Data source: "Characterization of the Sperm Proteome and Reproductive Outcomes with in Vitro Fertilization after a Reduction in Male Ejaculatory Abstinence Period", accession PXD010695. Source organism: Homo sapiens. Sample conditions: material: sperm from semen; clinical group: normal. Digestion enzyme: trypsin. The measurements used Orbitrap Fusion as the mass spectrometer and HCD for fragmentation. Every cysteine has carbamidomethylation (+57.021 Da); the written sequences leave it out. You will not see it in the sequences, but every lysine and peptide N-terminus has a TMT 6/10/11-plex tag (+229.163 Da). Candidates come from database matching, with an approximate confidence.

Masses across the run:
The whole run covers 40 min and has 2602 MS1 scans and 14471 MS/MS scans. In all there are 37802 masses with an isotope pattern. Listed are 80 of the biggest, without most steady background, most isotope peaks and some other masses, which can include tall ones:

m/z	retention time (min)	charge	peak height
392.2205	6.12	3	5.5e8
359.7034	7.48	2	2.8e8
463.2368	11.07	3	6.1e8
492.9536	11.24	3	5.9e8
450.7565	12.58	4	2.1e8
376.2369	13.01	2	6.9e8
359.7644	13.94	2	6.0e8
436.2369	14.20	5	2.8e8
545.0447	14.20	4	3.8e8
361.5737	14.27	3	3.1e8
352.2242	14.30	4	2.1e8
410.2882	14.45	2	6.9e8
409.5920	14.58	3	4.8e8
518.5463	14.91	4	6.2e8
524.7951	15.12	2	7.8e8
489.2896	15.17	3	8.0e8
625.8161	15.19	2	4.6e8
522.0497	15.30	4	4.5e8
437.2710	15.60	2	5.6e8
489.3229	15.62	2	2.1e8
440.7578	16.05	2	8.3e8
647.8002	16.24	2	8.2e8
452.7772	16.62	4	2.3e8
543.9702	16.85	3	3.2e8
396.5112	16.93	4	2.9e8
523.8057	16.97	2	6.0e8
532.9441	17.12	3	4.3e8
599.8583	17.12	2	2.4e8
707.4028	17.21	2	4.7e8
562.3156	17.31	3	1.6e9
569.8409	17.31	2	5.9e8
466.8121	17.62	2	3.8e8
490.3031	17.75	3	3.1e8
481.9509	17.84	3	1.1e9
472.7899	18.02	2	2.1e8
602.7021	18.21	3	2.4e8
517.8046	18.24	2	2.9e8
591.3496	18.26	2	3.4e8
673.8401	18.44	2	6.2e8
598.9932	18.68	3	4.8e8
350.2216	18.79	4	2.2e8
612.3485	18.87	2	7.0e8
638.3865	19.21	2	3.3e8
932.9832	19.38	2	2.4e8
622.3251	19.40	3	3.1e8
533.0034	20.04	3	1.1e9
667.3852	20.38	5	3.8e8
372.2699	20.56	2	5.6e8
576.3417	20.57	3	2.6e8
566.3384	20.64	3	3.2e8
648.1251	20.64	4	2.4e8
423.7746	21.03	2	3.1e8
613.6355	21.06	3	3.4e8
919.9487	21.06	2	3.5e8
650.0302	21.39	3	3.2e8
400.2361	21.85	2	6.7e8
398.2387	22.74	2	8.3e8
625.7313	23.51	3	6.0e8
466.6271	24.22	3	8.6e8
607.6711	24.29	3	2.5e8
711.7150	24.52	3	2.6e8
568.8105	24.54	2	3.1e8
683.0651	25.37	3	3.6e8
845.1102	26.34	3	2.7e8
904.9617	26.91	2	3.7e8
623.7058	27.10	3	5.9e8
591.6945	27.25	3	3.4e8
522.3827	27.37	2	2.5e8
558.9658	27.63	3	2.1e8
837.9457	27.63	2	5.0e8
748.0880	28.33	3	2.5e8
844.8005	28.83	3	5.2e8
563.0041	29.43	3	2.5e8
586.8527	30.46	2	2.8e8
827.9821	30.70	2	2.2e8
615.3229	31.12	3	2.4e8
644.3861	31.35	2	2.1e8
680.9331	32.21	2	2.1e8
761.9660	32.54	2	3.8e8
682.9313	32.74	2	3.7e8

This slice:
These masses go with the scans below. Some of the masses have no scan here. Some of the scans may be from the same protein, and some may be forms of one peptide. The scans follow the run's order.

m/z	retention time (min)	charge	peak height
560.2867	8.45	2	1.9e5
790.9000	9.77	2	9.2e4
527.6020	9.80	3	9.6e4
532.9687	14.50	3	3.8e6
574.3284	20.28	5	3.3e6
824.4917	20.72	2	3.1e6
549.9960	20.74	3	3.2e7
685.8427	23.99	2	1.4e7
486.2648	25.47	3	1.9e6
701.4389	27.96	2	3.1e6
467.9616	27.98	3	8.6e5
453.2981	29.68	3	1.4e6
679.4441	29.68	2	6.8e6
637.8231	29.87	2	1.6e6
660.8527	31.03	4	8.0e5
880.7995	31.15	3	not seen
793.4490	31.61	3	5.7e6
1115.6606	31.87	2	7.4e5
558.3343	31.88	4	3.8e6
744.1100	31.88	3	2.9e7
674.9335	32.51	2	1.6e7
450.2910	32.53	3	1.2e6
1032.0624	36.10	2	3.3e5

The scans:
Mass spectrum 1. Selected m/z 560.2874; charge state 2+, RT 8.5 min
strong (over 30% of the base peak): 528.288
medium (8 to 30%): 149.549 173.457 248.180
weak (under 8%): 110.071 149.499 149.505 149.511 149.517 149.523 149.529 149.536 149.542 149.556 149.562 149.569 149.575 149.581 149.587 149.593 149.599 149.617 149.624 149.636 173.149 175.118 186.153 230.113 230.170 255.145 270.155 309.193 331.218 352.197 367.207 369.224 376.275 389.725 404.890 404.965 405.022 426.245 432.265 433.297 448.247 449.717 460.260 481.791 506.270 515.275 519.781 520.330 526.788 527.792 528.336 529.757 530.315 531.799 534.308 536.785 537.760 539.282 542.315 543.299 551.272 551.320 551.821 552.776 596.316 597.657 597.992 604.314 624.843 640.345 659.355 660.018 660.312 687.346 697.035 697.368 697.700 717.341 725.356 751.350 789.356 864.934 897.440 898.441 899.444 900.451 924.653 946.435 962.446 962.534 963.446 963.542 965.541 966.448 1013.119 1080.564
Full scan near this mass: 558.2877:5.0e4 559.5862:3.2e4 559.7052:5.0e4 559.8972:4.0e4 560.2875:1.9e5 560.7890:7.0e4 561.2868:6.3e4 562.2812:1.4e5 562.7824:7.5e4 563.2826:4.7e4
Ions assigned: parent-CH4SO++ (528.288), tag ion (230.170), b1 (331.218), b5 (751.350), y3-NH3 (352.197), y1 (175.118), b5-CH4SO (687.346), y3 (369.224), y6-CH4SO (596.316), b4 (604.314), y6 (660.312), b2 (460.260), y7-CH4SO (725.356), y7 (789.356), y2-NH3 (255.145), a2 (432.265)
Proposed peptide: TEGSM[Oxidation]PPR
Est. probability: 0.90
Other possibilities: none found
From: Cilia- and flagella-associated protein 65 (CFAP65, Q6ZU64)

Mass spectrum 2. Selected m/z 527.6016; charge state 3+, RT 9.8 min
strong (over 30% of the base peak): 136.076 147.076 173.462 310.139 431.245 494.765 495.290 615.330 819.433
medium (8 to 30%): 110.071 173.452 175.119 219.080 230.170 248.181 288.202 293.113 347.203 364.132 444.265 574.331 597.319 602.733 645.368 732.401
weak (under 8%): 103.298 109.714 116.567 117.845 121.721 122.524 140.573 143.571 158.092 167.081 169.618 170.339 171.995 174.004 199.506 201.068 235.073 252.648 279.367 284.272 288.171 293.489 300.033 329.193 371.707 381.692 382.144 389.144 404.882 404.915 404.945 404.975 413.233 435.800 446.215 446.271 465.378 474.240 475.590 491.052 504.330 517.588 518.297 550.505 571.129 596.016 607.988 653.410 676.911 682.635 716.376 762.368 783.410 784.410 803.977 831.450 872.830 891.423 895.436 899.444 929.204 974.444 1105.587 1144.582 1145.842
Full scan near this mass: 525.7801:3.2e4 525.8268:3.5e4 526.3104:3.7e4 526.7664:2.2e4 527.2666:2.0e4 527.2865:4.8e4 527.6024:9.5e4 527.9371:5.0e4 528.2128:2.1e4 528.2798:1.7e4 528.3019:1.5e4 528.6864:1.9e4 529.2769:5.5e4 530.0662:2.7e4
Ions assigned: b3 (431.245), y8 (819.433), b5 (615.330), y1 (175.119), b5-H2O (597.319), y6 (645.368), tag ion (230.170), y7 (732.401), y5 (574.331), y3 (347.203), y1-NH3 (158.092), y4 (446.271), y3-H2O (329.193), b6 (762.368), b3-H2O (413.233)
Proposed peptide: GGSPSM[Oxidation]SSAQVATR
Est. probability: 0.99
Other possibilities: none found
From: Coiled-coil domain-containing protein 116 (CCDC116, Q8IYX3)

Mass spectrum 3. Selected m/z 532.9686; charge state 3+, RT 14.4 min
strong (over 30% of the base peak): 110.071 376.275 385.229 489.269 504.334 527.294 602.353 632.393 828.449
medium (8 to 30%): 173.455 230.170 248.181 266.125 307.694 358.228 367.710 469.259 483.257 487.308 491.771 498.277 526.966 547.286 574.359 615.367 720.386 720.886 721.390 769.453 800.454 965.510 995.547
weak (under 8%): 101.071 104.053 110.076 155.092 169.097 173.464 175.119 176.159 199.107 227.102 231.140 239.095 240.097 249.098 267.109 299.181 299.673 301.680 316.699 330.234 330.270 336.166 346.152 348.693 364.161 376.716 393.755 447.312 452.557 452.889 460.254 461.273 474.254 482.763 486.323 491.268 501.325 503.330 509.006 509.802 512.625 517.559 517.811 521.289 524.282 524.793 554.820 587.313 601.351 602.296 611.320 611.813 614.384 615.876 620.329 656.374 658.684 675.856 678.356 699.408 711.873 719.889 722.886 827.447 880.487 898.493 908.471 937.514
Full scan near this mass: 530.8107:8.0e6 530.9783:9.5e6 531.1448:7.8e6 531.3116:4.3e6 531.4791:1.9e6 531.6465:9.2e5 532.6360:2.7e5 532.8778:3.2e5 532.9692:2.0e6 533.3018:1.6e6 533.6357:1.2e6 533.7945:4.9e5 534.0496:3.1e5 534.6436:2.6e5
Ions assigned: b5 (828.449), b3 (602.353), y2 (504.334), imm. H (110.071), y3 (632.393), b2 (489.269), y1 (376.275), parent-NH3+++ (527.294), y4++ (385.229), tag ion (230.170), b6++ (483.257), y3-NH3 (615.367), b1 (358.228), b7++ (547.286), a5 (800.454), y6++ (498.277), b6 (965.510), y6 (995.547), y2-NH3 (487.308), y4 (769.453), internal-HQ (266.125), parent-H2O+++ (526.966), a3 (574.359), y3-H2O (614.384), y5 (898.493), internal-PEH (364.161), internal-PE (227.102), internal-EH-H2O (249.098), y2-H2O (486.323), imm. Q (101.071), a6 (937.514), b4 (699.408), y4-NH3++ (376.716), internal-PE-CO (199.107), a1 (330.234), a2 (461.273), imm. M (104.053), y7++ (554.820), y5-H2O (880.487), y3++ (316.699), internal-PEH-H2O (346.152), b6-H2O++ (474.254), internal-EH (267.109), b8++ (611.320)
Proposed peptide: QMLPEHQQK
Est. probability: 0.99
Other possibilities: none found
From: Dynein regulatory complex subunit 5 (TCTE1, Q5JU00)

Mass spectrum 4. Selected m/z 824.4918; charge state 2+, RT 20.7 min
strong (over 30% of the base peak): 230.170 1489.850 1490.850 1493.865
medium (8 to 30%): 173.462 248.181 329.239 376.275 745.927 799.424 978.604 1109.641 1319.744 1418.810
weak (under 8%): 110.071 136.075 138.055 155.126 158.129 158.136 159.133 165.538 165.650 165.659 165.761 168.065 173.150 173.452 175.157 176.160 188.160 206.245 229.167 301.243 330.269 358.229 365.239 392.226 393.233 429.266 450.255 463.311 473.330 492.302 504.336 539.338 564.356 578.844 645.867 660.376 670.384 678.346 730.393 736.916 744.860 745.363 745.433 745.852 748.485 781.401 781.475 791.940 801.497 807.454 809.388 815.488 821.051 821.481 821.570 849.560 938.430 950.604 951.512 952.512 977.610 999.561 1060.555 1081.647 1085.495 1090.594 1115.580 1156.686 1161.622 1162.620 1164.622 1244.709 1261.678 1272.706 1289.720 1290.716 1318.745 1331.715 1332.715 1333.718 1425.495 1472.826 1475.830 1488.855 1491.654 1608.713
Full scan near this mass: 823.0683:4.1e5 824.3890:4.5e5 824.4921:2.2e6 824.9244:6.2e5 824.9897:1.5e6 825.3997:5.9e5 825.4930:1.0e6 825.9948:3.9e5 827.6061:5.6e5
Ions assigned: tag ion (230.170), y6 (1319.744), y1 (376.275), b4 (978.604), b1 (329.239), y4 (799.424), b5 (1109.641), b3 (849.560), y6++ (660.376), y3 (670.384), y2 (539.338), a1 (301.243), y5 (1156.686), parent-H2O++ (815.488), b6 (1272.706), b2 (492.302), a6 (1244.709), y5++ (578.844), a5 (1081.647), a3 (821.570), a4 (950.604), imm. Y (136.075)
Proposed peptide: VYKEMYK
Est. probability: 0.99
Other possibilities: none found
From: Annexin A2 (ANXA2, P07355) (or a close relative)

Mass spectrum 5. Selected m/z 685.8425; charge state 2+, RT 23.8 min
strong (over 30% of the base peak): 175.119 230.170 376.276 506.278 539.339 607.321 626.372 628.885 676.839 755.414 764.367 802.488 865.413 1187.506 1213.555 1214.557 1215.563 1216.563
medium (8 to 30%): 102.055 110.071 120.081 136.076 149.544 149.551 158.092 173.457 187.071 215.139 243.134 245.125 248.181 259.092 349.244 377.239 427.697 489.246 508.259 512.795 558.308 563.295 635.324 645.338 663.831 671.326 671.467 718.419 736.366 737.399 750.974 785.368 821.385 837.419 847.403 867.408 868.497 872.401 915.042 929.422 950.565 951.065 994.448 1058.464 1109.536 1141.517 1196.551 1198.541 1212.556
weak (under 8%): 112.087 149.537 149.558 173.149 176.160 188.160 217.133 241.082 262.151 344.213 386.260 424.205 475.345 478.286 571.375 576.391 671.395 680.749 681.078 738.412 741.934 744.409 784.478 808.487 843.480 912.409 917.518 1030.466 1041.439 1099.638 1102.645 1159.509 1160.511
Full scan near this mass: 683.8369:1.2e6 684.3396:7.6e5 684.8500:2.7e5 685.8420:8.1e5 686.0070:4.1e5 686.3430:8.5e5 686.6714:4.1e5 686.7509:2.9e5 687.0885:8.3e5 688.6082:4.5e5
Ions assigned: tag ion (230.170), b5 (865.413), b4 (764.367), y1 (175.119), y5 (607.321), b2 (506.278), parent-H2O++ (676.839), b3 (635.324), y6 (736.366), y4-NH3 (489.246), y8 (994.448), imm. E (102.055), y2-NH3 (245.125), b1 (377.239), b5-H2O (847.403), a1 (349.244), a5 (837.419), imm. F (120.081), b7 (1109.536), y1-NH3 (158.092), y2 (262.151), a2 (478.286), imm. R-NH3 (112.087), y7-H2O++ (424.205)
Proposed peptide: FEEETPFSR
Est. probability: 0.99
Other possibilities: none found
From: Insulin-like peptide INSL6 (INSL6, Q9Y581)

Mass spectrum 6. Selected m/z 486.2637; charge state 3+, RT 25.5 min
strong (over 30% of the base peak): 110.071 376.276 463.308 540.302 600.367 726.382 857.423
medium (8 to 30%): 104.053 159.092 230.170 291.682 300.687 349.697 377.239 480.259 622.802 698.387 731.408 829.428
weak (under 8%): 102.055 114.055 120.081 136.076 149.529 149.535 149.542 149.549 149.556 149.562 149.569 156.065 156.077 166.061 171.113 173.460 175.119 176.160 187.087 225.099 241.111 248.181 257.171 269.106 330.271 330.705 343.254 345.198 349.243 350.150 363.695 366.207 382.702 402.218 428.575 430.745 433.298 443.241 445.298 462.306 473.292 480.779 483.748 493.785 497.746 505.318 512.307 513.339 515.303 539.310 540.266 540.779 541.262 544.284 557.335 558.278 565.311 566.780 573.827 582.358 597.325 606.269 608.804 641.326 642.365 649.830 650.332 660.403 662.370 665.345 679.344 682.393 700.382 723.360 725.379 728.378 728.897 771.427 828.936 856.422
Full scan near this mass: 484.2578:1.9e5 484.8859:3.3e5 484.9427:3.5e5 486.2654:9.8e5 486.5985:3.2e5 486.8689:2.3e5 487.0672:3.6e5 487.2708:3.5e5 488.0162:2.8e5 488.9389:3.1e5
Ions assigned: y2 (463.308), b3 (726.382), imm. H (110.071), b2 (540.302), y3 (600.367), b4 (857.423), y1 (376.276), imm. W (159.092), y3++ (300.687), tag ion (230.170), a3 (698.387), b1 (377.239), imm. M (104.053), y3-H2O++ (291.682), y4 (731.408), parent-H2O+++ (480.259), a4 (829.428), imm. F (120.081), a2 (512.307), y3-H2O (582.358), a1 (349.243), y2-H2O (445.298), imm. Y (136.076), y4++ (366.207), internal-MH (269.106), internal-HS (225.099), b5++ (497.746), y6++ (540.779), b6++ (541.262), internal-YW (350.150), internal-MH-CO (241.111), parent++ (728.897)
Proposed peptide: FYWMHSK
Est. probability: 0.99
Other possibilities: none found
From: Snurportin-1 (SNUPN, O95149)

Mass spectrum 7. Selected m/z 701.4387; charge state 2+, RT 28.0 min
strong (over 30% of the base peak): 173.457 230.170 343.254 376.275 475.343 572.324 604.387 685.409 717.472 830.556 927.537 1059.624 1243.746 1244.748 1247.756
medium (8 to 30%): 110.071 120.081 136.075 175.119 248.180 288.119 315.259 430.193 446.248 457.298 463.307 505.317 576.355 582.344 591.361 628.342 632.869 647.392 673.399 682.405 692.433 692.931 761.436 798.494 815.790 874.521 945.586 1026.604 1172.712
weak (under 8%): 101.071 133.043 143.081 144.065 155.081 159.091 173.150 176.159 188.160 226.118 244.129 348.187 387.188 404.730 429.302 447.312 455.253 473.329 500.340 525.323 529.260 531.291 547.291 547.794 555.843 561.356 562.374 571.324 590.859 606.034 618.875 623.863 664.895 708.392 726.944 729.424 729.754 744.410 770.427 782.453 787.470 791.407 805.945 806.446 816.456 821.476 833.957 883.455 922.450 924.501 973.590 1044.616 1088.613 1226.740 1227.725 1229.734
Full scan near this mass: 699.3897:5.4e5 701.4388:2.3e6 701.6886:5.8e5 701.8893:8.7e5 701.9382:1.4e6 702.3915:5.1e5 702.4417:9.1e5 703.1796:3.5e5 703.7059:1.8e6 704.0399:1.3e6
Ions assigned: b3 (572.324), tag ion (230.170), y1 (376.275), y5 (830.556), y7 (1059.624), b6 (927.537), b1 (343.254), y4 (717.472), b4 (685.409), y2 (475.343), y3 (604.387), b5 (798.494), parent-NH3++ (692.931), a1 (315.259), b7 (1026.604), b2 (457.298), y6 (945.586), parent-H2O++ (692.433), a2 (429.302)
Proposed peptide: INDIIEVK
Est. probability: 0.99
Other possibilities: none found
From: Unconventional myosin-Id (MYO1D, O94832)

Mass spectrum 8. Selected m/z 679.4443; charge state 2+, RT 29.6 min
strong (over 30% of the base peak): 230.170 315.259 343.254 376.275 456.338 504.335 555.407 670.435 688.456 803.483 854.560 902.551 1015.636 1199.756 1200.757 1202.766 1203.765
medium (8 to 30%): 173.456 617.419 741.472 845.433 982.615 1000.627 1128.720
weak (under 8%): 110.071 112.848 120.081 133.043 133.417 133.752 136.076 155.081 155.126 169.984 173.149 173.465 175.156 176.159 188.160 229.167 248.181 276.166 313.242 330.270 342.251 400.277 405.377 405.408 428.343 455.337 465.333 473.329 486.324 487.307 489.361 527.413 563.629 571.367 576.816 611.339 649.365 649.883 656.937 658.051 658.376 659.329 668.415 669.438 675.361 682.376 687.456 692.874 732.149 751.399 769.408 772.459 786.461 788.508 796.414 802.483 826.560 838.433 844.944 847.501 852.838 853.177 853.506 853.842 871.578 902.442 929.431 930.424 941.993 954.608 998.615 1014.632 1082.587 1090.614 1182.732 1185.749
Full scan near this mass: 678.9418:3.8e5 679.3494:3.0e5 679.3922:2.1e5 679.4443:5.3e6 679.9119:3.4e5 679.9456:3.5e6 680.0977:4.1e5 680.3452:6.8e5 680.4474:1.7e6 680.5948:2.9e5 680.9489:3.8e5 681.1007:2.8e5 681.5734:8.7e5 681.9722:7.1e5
Ions assigned: tag ion (230.170), b4 (670.435), y7 (1015.636), y4 (688.456), b1 (343.254), y5 (803.483), b2 (456.338), y6 (902.551), y1 (376.275), a1 (315.259), y2 (504.335), b3 (555.407), b6 (854.560), b5 (741.472), y3 (617.419), b7 (982.615), a2 (428.343), a3 (527.413), y2-NH3 (487.307), y5-NH3 (786.461), a6 (826.560), y7-NH3 (998.615), y2-H2O (486.324)
Proposed peptide: ILVDALQK
Est. probability: 0.99
Other possibilities: none found
From: Renin receptor (ATP6AP2, O75787)

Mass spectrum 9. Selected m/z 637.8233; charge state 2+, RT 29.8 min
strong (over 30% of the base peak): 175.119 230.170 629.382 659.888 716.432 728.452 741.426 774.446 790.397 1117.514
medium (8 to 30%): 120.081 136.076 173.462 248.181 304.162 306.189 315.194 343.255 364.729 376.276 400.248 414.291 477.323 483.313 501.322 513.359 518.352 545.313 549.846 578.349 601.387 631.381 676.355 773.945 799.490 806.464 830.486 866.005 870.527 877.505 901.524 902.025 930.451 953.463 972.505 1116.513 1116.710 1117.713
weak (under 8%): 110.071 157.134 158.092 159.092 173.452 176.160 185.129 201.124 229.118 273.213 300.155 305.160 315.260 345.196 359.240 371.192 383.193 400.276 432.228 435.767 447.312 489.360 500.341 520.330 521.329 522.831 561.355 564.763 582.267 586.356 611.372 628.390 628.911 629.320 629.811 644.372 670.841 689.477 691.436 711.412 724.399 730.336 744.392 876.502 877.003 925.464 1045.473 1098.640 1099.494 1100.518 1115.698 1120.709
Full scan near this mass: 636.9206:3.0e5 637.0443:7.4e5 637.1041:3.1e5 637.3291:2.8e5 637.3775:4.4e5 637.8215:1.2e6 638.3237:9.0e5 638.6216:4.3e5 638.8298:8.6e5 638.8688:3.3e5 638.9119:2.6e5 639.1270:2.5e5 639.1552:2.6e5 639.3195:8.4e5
Ions assigned: tag ion (230.170), y1 (175.119), b5 (790.397), imm. Y (136.076), y7 (930.451), b4 (676.355), b3 (545.313), imm. F (120.081), b6 (953.463), b1 (345.196), parent-NH3++ (629.320), y1-NH3 (158.092), a6 (925.464), b2 (432.228), y2-NH3 (305.160), b7 (1100.518), y5 (730.336), y4++ (300.155), y4-NH3 (582.267)
Proposed peptide: DSIMNYFR
Est. probability: 0.99
Other possibilities: none found
From: Peroxisomal carnitine O-octanoyltransferase (CROT, Q9UKG9)

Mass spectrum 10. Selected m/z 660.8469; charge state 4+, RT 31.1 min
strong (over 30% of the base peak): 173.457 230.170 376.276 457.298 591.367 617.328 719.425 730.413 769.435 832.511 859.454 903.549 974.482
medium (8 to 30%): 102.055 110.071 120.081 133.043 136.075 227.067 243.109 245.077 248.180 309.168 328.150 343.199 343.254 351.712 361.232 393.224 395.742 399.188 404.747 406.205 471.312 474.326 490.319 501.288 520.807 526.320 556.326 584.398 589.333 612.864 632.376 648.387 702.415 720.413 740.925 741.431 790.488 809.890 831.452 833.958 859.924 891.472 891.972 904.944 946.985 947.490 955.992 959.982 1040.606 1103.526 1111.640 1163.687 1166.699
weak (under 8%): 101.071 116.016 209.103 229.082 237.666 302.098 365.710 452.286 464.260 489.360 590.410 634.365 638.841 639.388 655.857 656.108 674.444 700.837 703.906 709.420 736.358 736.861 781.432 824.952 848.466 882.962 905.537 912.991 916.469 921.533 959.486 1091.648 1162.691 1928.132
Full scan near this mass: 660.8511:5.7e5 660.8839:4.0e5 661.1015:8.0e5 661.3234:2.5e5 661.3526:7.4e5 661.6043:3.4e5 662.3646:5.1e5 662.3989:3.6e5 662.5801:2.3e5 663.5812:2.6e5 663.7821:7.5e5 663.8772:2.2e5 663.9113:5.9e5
Ions assigned: b3 (617.328), b4 (730.413), y3 (591.367), y1 (376.276), b6 (974.482), y13++ (769.435), b5 (859.454), tag ion (230.170), y6 (903.549), y4 (719.425), y5 (832.511), b2 (457.298), y10++ (648.387), imm. H (110.071), y2 (490.319), y7 (1040.606), a4 (702.415), internal-ED (245.077), y15++ isotope (891.972), y16++ (955.992), imm. E (102.055), y7++ (520.807), y8 (1111.640), y8++ (556.326), a3 (589.333), y15++ (891.472), b7 (1103.526), y14++ (833.958), y16-H2O++ isotope (947.490), y9++ (612.864), y12++ isotope (741.431), internal-ED-H2O (227.067), imm. C(cam) (133.043), y12++ (740.925), b15++ (904.944), b1 (343.254), internal-GGQ (243.109), internal-LQT (343.199), y16-H2O++ (946.985), internal-ALAH (393.224), internal-AH (209.103), y15-NH3++ (882.962), y11-NH3++ (703.906), imm. Q (101.071), y14-H2O++ (824.952), internal-DEG (302.098)
Proposed peptide: LNCIEDEGGQALAHALQTNK
Est. probability: 0.90
Other possibilities: none found
From: Dynein regulatory complex subunit 5 (TCTE1, Q5JU00)

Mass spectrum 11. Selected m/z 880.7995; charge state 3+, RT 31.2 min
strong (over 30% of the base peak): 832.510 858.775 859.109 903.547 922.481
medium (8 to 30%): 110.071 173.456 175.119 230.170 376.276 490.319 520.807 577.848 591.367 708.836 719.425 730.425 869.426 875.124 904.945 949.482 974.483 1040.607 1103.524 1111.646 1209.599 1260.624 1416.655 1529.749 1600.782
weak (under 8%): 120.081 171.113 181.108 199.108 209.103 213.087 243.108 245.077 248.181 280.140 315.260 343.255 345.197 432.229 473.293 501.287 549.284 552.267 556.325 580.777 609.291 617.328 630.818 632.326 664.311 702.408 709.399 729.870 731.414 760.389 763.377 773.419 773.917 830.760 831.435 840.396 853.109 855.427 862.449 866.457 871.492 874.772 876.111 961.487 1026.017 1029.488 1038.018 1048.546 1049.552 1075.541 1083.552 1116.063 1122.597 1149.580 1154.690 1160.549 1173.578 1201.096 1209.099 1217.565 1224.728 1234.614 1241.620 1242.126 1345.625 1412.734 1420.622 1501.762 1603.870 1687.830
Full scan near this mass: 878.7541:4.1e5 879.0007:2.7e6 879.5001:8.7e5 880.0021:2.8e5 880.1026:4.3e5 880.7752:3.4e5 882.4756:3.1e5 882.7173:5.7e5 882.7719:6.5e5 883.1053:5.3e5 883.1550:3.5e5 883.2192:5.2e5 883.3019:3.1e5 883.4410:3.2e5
The same neutral mass as scan 10, in a different charge state and at about the same time. Shared peaks include scan 10's y3, y4, y5, y6, y7, y7++, y8 and y8++.
Ions assigned: y5 (832.510), y6 (903.547), tag ion (230.170), y7 (1040.607), b13 (1600.782), y3 (591.367), y4 (719.425), b6 (974.483), imm. H (110.071), y8 (1111.646), b14++ (869.426), b15++ (904.945), b11 (1416.655), parent-NH3+++ (875.124), y7++ (520.807), b12 (1529.749), b7 (1103.524), y2 (490.319), y1 (376.276), b9 (1217.565), b10 (1345.625), b8 (1160.549), b3 (617.328), b16++ (961.487), y18-H2O++ (1083.552), b1 (343.255), y8++ (556.325), internal-GGQ (243.108), y2-NH3 (473.293), a12 (1501.762), internal-AHA (280.140), a1 (315.260), y19++ (1149.580), y9 (1224.728)
Proposed peptide: LNCIEDEGGQALAHALQTNK
Est. probability: 0.99
Other possibilities: none found
From: Dynein regulatory complex subunit 5 (TCTE1, Q5JU00)
Probably co-isolated: DGVMQAM[Oxidation]DEFDKSQFLFR, 3+, precursor 880.11. Ions: y1 (175.119), b3 (501.287), b4 (632.326), b5 (760.389), y7 (1154.690)

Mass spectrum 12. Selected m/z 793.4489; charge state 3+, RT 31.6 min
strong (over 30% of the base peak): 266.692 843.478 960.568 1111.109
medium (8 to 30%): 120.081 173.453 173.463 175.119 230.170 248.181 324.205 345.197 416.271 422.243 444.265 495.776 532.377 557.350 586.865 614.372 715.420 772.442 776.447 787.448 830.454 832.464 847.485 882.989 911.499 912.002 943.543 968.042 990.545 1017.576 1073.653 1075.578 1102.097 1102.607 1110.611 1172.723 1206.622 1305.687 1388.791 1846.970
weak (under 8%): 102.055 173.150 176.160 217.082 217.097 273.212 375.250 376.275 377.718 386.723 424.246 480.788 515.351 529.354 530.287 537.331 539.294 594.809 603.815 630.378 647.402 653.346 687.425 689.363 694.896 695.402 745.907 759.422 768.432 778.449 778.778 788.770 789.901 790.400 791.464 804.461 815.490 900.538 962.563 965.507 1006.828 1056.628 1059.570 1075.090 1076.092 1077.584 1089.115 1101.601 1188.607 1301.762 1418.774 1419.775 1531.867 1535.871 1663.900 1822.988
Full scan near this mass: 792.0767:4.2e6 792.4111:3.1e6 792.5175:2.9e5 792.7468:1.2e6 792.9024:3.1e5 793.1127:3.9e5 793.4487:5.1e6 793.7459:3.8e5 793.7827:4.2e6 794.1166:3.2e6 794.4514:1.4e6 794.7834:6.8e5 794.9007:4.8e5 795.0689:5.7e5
Ions assigned: y2++ (266.692), b7 (843.478), y6 (960.568), y15++ isotope (912.002), b1 (345.197), y2 (532.377), tag ion (230.170), b2 (444.265), y5 (847.485), b3 (557.350), b10 (1206.622), y15++ (911.499), y7 (1073.653), y16++ (968.042), parent-H2O+++ (787.448), imm. F (120.081), b8 (990.545), b6 (772.442), y17++ (1017.576), b11 (1305.687), b16 (1846.970), y1 (175.119), y5-NH3 (830.454), b17++ (1102.607), y6-NH3 (943.543), y8++ (586.865), b5 (715.420), y8 (1172.723), b4 (614.372), a2 (416.271), y3++ (324.205), y13++ (832.464), y4 (776.447), y14++ (882.989), y10 (1388.791), y4-NH3 (759.422), y7++ (537.331), y11++ (768.432), b12 isotope (1419.775), b12 (1418.774), b9-H2O (1059.570), y6++ (480.788), y3 (647.402), y9 (1301.762), y7-NH3 (1056.628), y11 (1535.871), b9 (1077.584), y10++ isotope (695.402), y10++ (694.896), b13 (1531.867), imm. E (102.055), y2-NH3 (515.351), b10-H2O (1188.607), y5++ (424.246), a5 (687.425), a3 (529.354), y3-NH3 (630.378), internal-SE (217.082)
Proposed peptide: DVLGTGAFSEVILAEDKR
Est. probability: 0.99
Other possibilities: none found
From: Calcium/calmodulin-dependent protein kinase type 1 (CAMK1, Q14012)

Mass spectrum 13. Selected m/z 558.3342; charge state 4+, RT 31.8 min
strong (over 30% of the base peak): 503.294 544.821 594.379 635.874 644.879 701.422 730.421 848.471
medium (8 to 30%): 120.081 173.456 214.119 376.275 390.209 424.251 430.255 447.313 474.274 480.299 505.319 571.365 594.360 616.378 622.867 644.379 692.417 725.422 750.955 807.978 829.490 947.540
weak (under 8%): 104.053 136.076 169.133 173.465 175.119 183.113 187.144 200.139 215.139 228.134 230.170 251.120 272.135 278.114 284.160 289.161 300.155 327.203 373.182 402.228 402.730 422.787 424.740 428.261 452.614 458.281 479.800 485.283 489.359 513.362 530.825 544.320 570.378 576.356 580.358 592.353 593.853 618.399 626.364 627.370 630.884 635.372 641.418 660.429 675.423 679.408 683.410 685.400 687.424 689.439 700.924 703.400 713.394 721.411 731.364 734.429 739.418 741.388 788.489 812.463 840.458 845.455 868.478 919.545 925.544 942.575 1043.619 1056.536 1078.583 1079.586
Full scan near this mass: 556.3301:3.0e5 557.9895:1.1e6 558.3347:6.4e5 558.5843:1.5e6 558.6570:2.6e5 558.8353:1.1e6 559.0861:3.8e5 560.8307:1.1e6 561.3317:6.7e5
Ions assigned: b8++ (644.879), b8-H2O++ (635.874), y6 (730.421), y4 (503.294), b6++ (544.821), b9++ (701.422), b7++ (594.360), y7 (829.490), b5++ (480.299), y3 (390.209), y5 (616.378), b9-H2O++ (692.417), b11++ (807.978), b10++ (750.955), internal-VN (214.119), y6-NH3 (713.394), y7-NH3 (812.463), internal-NI-CO (200.139), y1 (175.119), tag ion (230.170), y8 (942.575), b4++ (422.787), y2 (289.161), internal-TI-CO (187.144), y2-NH3 (272.135), y9 (1043.619), y3-NH3 (373.182), internal-NI (228.134), internal-IVN (327.203), y11-H2O++ (627.370), y4-H2O (485.283), y8-NH3 (925.544), internal-TI (215.139)
Proposed peptide: TKGVDEVTIVNILTNR
Est. probability: 0.99
Other possibilities: none found
From: Annexin A2 (ANXA2, P07355)
Probably co-isolated: ALVFQPVAELK, 3+, precursor 558.35. Ions: y1 (376.275), y2 (489.359), b3 (513.362), y3 (618.399), b4 (660.429), y4 (689.439), b5 (788.489)

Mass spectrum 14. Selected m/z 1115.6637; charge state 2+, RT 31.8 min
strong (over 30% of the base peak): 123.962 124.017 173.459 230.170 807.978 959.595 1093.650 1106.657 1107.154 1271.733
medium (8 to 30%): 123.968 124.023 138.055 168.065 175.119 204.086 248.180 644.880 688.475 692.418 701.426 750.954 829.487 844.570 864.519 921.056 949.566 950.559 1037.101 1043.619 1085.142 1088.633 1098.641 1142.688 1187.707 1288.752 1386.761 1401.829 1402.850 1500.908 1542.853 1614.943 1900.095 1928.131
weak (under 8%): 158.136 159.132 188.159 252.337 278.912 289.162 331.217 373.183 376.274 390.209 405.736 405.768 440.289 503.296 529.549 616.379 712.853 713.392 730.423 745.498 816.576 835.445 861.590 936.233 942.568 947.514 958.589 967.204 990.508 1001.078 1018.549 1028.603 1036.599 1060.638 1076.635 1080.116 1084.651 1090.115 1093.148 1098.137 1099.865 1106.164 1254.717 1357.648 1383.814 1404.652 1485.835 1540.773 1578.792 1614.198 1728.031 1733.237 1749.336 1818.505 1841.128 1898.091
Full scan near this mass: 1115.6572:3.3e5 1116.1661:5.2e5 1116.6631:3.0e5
The same neutral mass as scan 13, at another charge and at about the same time. Recurring here: scan 13's y2, y3, y4, y5, y6, y7, y8 and y9.
Ions assigned: parent-NH3++ (1107.154), b5 (959.595), y11 (1271.733), parent-H2O++ (1106.657), tag ion (230.170), b11++ (807.978), y14 (1542.853), y1 (175.119), y12 (1386.761), y15++ (950.559), b12++ (864.519), b9++ (701.426), b13++ (921.056), y10 (1142.688), b10++ (750.954), b6 (1088.633), b2 (688.475), b8++ (644.880), b9 (1401.829), b8 (1288.752), y7 (829.487), b10 (1500.908), b4 (844.570), b7 (1187.707), b11 (1614.943), b9-H2O++ (692.418), y15 (1900.095), y9 (1043.619), y4 (503.296), b12 (1728.031), y8 (942.568), b3 (745.498), b13 (1841.128), y3-NH3 (373.183), a4 (816.576), b1 (331.217), a6 (1060.638), y5 (616.379), y6 (730.423), y13 (1485.835), b15++ (1028.603), y2 (289.162), y11-NH3 (1254.717), internal-IVNI (440.289), y3 (390.209), y6-NH3 (713.392), b9-H2O (1383.814)
Proposed peptide: TKGVDEVTIVNILTNR
Est. probability: 0.99
Other possibilities: none found
From: Annexin A2 (ANXA2, P07355)

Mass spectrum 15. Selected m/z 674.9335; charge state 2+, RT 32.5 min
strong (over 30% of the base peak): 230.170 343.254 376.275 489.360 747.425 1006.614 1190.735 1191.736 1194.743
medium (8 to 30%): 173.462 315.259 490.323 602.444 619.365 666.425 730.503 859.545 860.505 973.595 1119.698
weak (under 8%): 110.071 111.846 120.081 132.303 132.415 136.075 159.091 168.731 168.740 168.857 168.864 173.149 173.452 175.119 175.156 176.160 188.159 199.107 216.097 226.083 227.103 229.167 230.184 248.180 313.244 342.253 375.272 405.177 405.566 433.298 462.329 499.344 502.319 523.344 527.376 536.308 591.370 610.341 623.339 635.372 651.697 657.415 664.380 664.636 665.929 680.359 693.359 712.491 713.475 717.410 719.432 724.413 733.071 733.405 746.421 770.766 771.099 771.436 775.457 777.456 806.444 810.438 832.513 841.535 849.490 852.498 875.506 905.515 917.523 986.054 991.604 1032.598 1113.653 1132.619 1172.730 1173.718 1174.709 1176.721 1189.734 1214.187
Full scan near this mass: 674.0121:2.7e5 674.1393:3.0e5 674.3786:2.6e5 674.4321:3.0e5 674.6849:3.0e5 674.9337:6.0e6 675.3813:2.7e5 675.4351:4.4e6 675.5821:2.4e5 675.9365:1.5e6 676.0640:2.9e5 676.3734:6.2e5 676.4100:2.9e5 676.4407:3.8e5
Ions assigned: tag ion (230.170), y6 (1006.614), y1 (376.275), b1 (343.254), y2 (489.360), b4 (747.425), b5 (860.505), b3 (619.365), y4 (730.503), b6 (973.595), y5 (859.545), b2 (490.323), a1 (315.259), y3 (602.444), parent-NH3++ (666.425), parent-H2O++ (665.929), a3 (591.370), a4 (719.432), a5 (832.513), y4-NH3 (713.475), imm. F (120.081), a2 (462.329), y5-H2O (841.535), y4-H2O (712.491), internal-FEQ (405.177)
Proposed peptide: LFEQILK
Est. probability: 0.99
Other possibilities: none found
From: Calcium/calmodulin-dependent protein kinase type 1 (CAMK1, Q14012) (or a close relative)

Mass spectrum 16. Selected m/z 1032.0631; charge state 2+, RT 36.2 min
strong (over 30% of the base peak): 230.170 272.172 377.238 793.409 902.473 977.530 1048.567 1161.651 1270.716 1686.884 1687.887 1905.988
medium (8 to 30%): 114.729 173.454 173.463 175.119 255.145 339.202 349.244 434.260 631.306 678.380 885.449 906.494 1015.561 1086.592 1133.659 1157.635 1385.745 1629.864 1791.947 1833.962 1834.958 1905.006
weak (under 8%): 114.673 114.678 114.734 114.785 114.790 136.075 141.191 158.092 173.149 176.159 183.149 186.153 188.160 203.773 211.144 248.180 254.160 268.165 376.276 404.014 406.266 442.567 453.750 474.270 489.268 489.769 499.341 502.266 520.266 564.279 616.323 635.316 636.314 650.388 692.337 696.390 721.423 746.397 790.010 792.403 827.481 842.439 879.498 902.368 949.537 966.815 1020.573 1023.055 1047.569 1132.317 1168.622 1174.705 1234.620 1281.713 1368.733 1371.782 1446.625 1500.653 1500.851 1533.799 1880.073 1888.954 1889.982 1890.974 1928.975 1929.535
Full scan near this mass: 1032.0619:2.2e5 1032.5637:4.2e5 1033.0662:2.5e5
Ions assigned: b5 (793.409), y8 (902.473), y2 (272.172), y12 (1270.716), b8 (1048.567), b9 (1161.651), tag ion (230.170), b1 (377.238), y16 isotope (1687.887), y16 (1686.884), b7 (977.530), b2 (434.260), y11 (1157.635), a1 (349.244), y10 (1086.592), y15 (1629.864), b6 (906.494), y2-NH3 (255.145), y13 (1385.745), y9 (1015.561), y1 (175.119), internal-PIGAYE (631.306), a9 (1133.659), y8-NH3 (885.449), internal-PIGA (339.202), b4 (678.380), b15 (1791.947), y6 (692.337), parent-H2O++ (1023.055), a4 (650.388), a8 (1020.573), b11 (1371.782), internal-PIG (268.165), y4 (564.279), imm. Y (136.075), internal-PIGAY (502.266), internal-IP-CO (183.149), y5 (635.316), internal-IP (211.144), y2-H2O (254.160), a7 (949.537), y1-NH3 (158.092), a2 (406.266)
Proposed peptide: FGPFDLAAIPIGAYEPR
Est. probability: 0.99
Other possibilities: none found
From: N-acyl-phosphatidylethanolamine-hydrolyzing phospholipase D (NAPEPLD, Q6IQ20)

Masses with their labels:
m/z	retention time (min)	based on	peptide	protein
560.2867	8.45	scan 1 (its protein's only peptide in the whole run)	TEGSM[Oxidation]PPR	CFAP65 (rests on one peptide)
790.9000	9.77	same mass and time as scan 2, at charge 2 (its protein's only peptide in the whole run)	GGSPSM[Oxidation]SSAQVATR	CCDC116 (rests on one peptide)
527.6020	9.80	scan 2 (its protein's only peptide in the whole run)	GGSPSM[Oxidation]SSAQVATR	CCDC116 (rests on one peptide)
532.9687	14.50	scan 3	QMLPEHQQK	TCTE1
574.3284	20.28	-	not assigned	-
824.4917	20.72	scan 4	VYKEMYK	ANXA2 (or a close relative)
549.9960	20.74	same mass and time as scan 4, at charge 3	VYKEMYK	ANXA2 (or a close relative)
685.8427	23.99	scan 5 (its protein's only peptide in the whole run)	FEEETPFSR	INSL6 (rests on one peptide)
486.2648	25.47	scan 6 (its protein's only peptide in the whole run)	FYWMHSK	SNUPN (rests on one peptide)
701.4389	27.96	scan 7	INDIIEVK	MYO1D
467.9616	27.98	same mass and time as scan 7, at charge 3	INDIIEVK	MYO1D
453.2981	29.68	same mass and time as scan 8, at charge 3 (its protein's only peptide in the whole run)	ILVDALQK	ATP6AP2 (rests on one peptide)
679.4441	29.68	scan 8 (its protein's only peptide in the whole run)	ILVDALQK	ATP6AP2 (rests on one peptide)
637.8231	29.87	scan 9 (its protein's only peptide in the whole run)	DSIMNYFR	CROT (rests on one peptide)
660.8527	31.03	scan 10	LNCIEDEGGQALAHALQTNK	TCTE1
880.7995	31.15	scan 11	LNCIEDEGGQALAHALQTNK	TCTE1
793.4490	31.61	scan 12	DVLGTGAFSEVILAEDKR	CAMK1
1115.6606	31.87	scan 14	TKGVDEVTIVNILTNR	ANXA2
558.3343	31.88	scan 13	TKGVDEVTIVNILTNR	ANXA2
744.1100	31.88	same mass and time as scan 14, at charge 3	TKGVDEVTIVNILTNR	ANXA2
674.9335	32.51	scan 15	LFEQILK	CAMK1 (or a close relative)
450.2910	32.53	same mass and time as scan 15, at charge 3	LFEQILK	CAMK1 (or a close relative)
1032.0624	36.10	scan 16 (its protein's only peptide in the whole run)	FGPFDLAAIPIGAYEPR	NAPEPLD (rests on one peptide)

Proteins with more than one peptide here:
- Scans 3, 10 and 11: 2 peptides of Dynein regulatory complex subunit 5 (TCTE1, Q5JU00). These scans cover residues 99-107 and 371-390 of its 501 residues.
- Scans 4, 13 and 14: 2 peptides of Annexin A2 (ANXA2, P07355). These scans cover residues 48-63 and 146-152 of its 339 residues. 1 of the peptides could also come from a close relative.
- Scans 12 and 15: 2 peptides of Calcium/calmodulin-dependent protein kinase type 1 (CAMK1, Q14012). These scans cover residues 24-41 and 226-232 of its 370 residues. 1 of the peptides could also come from a close relative.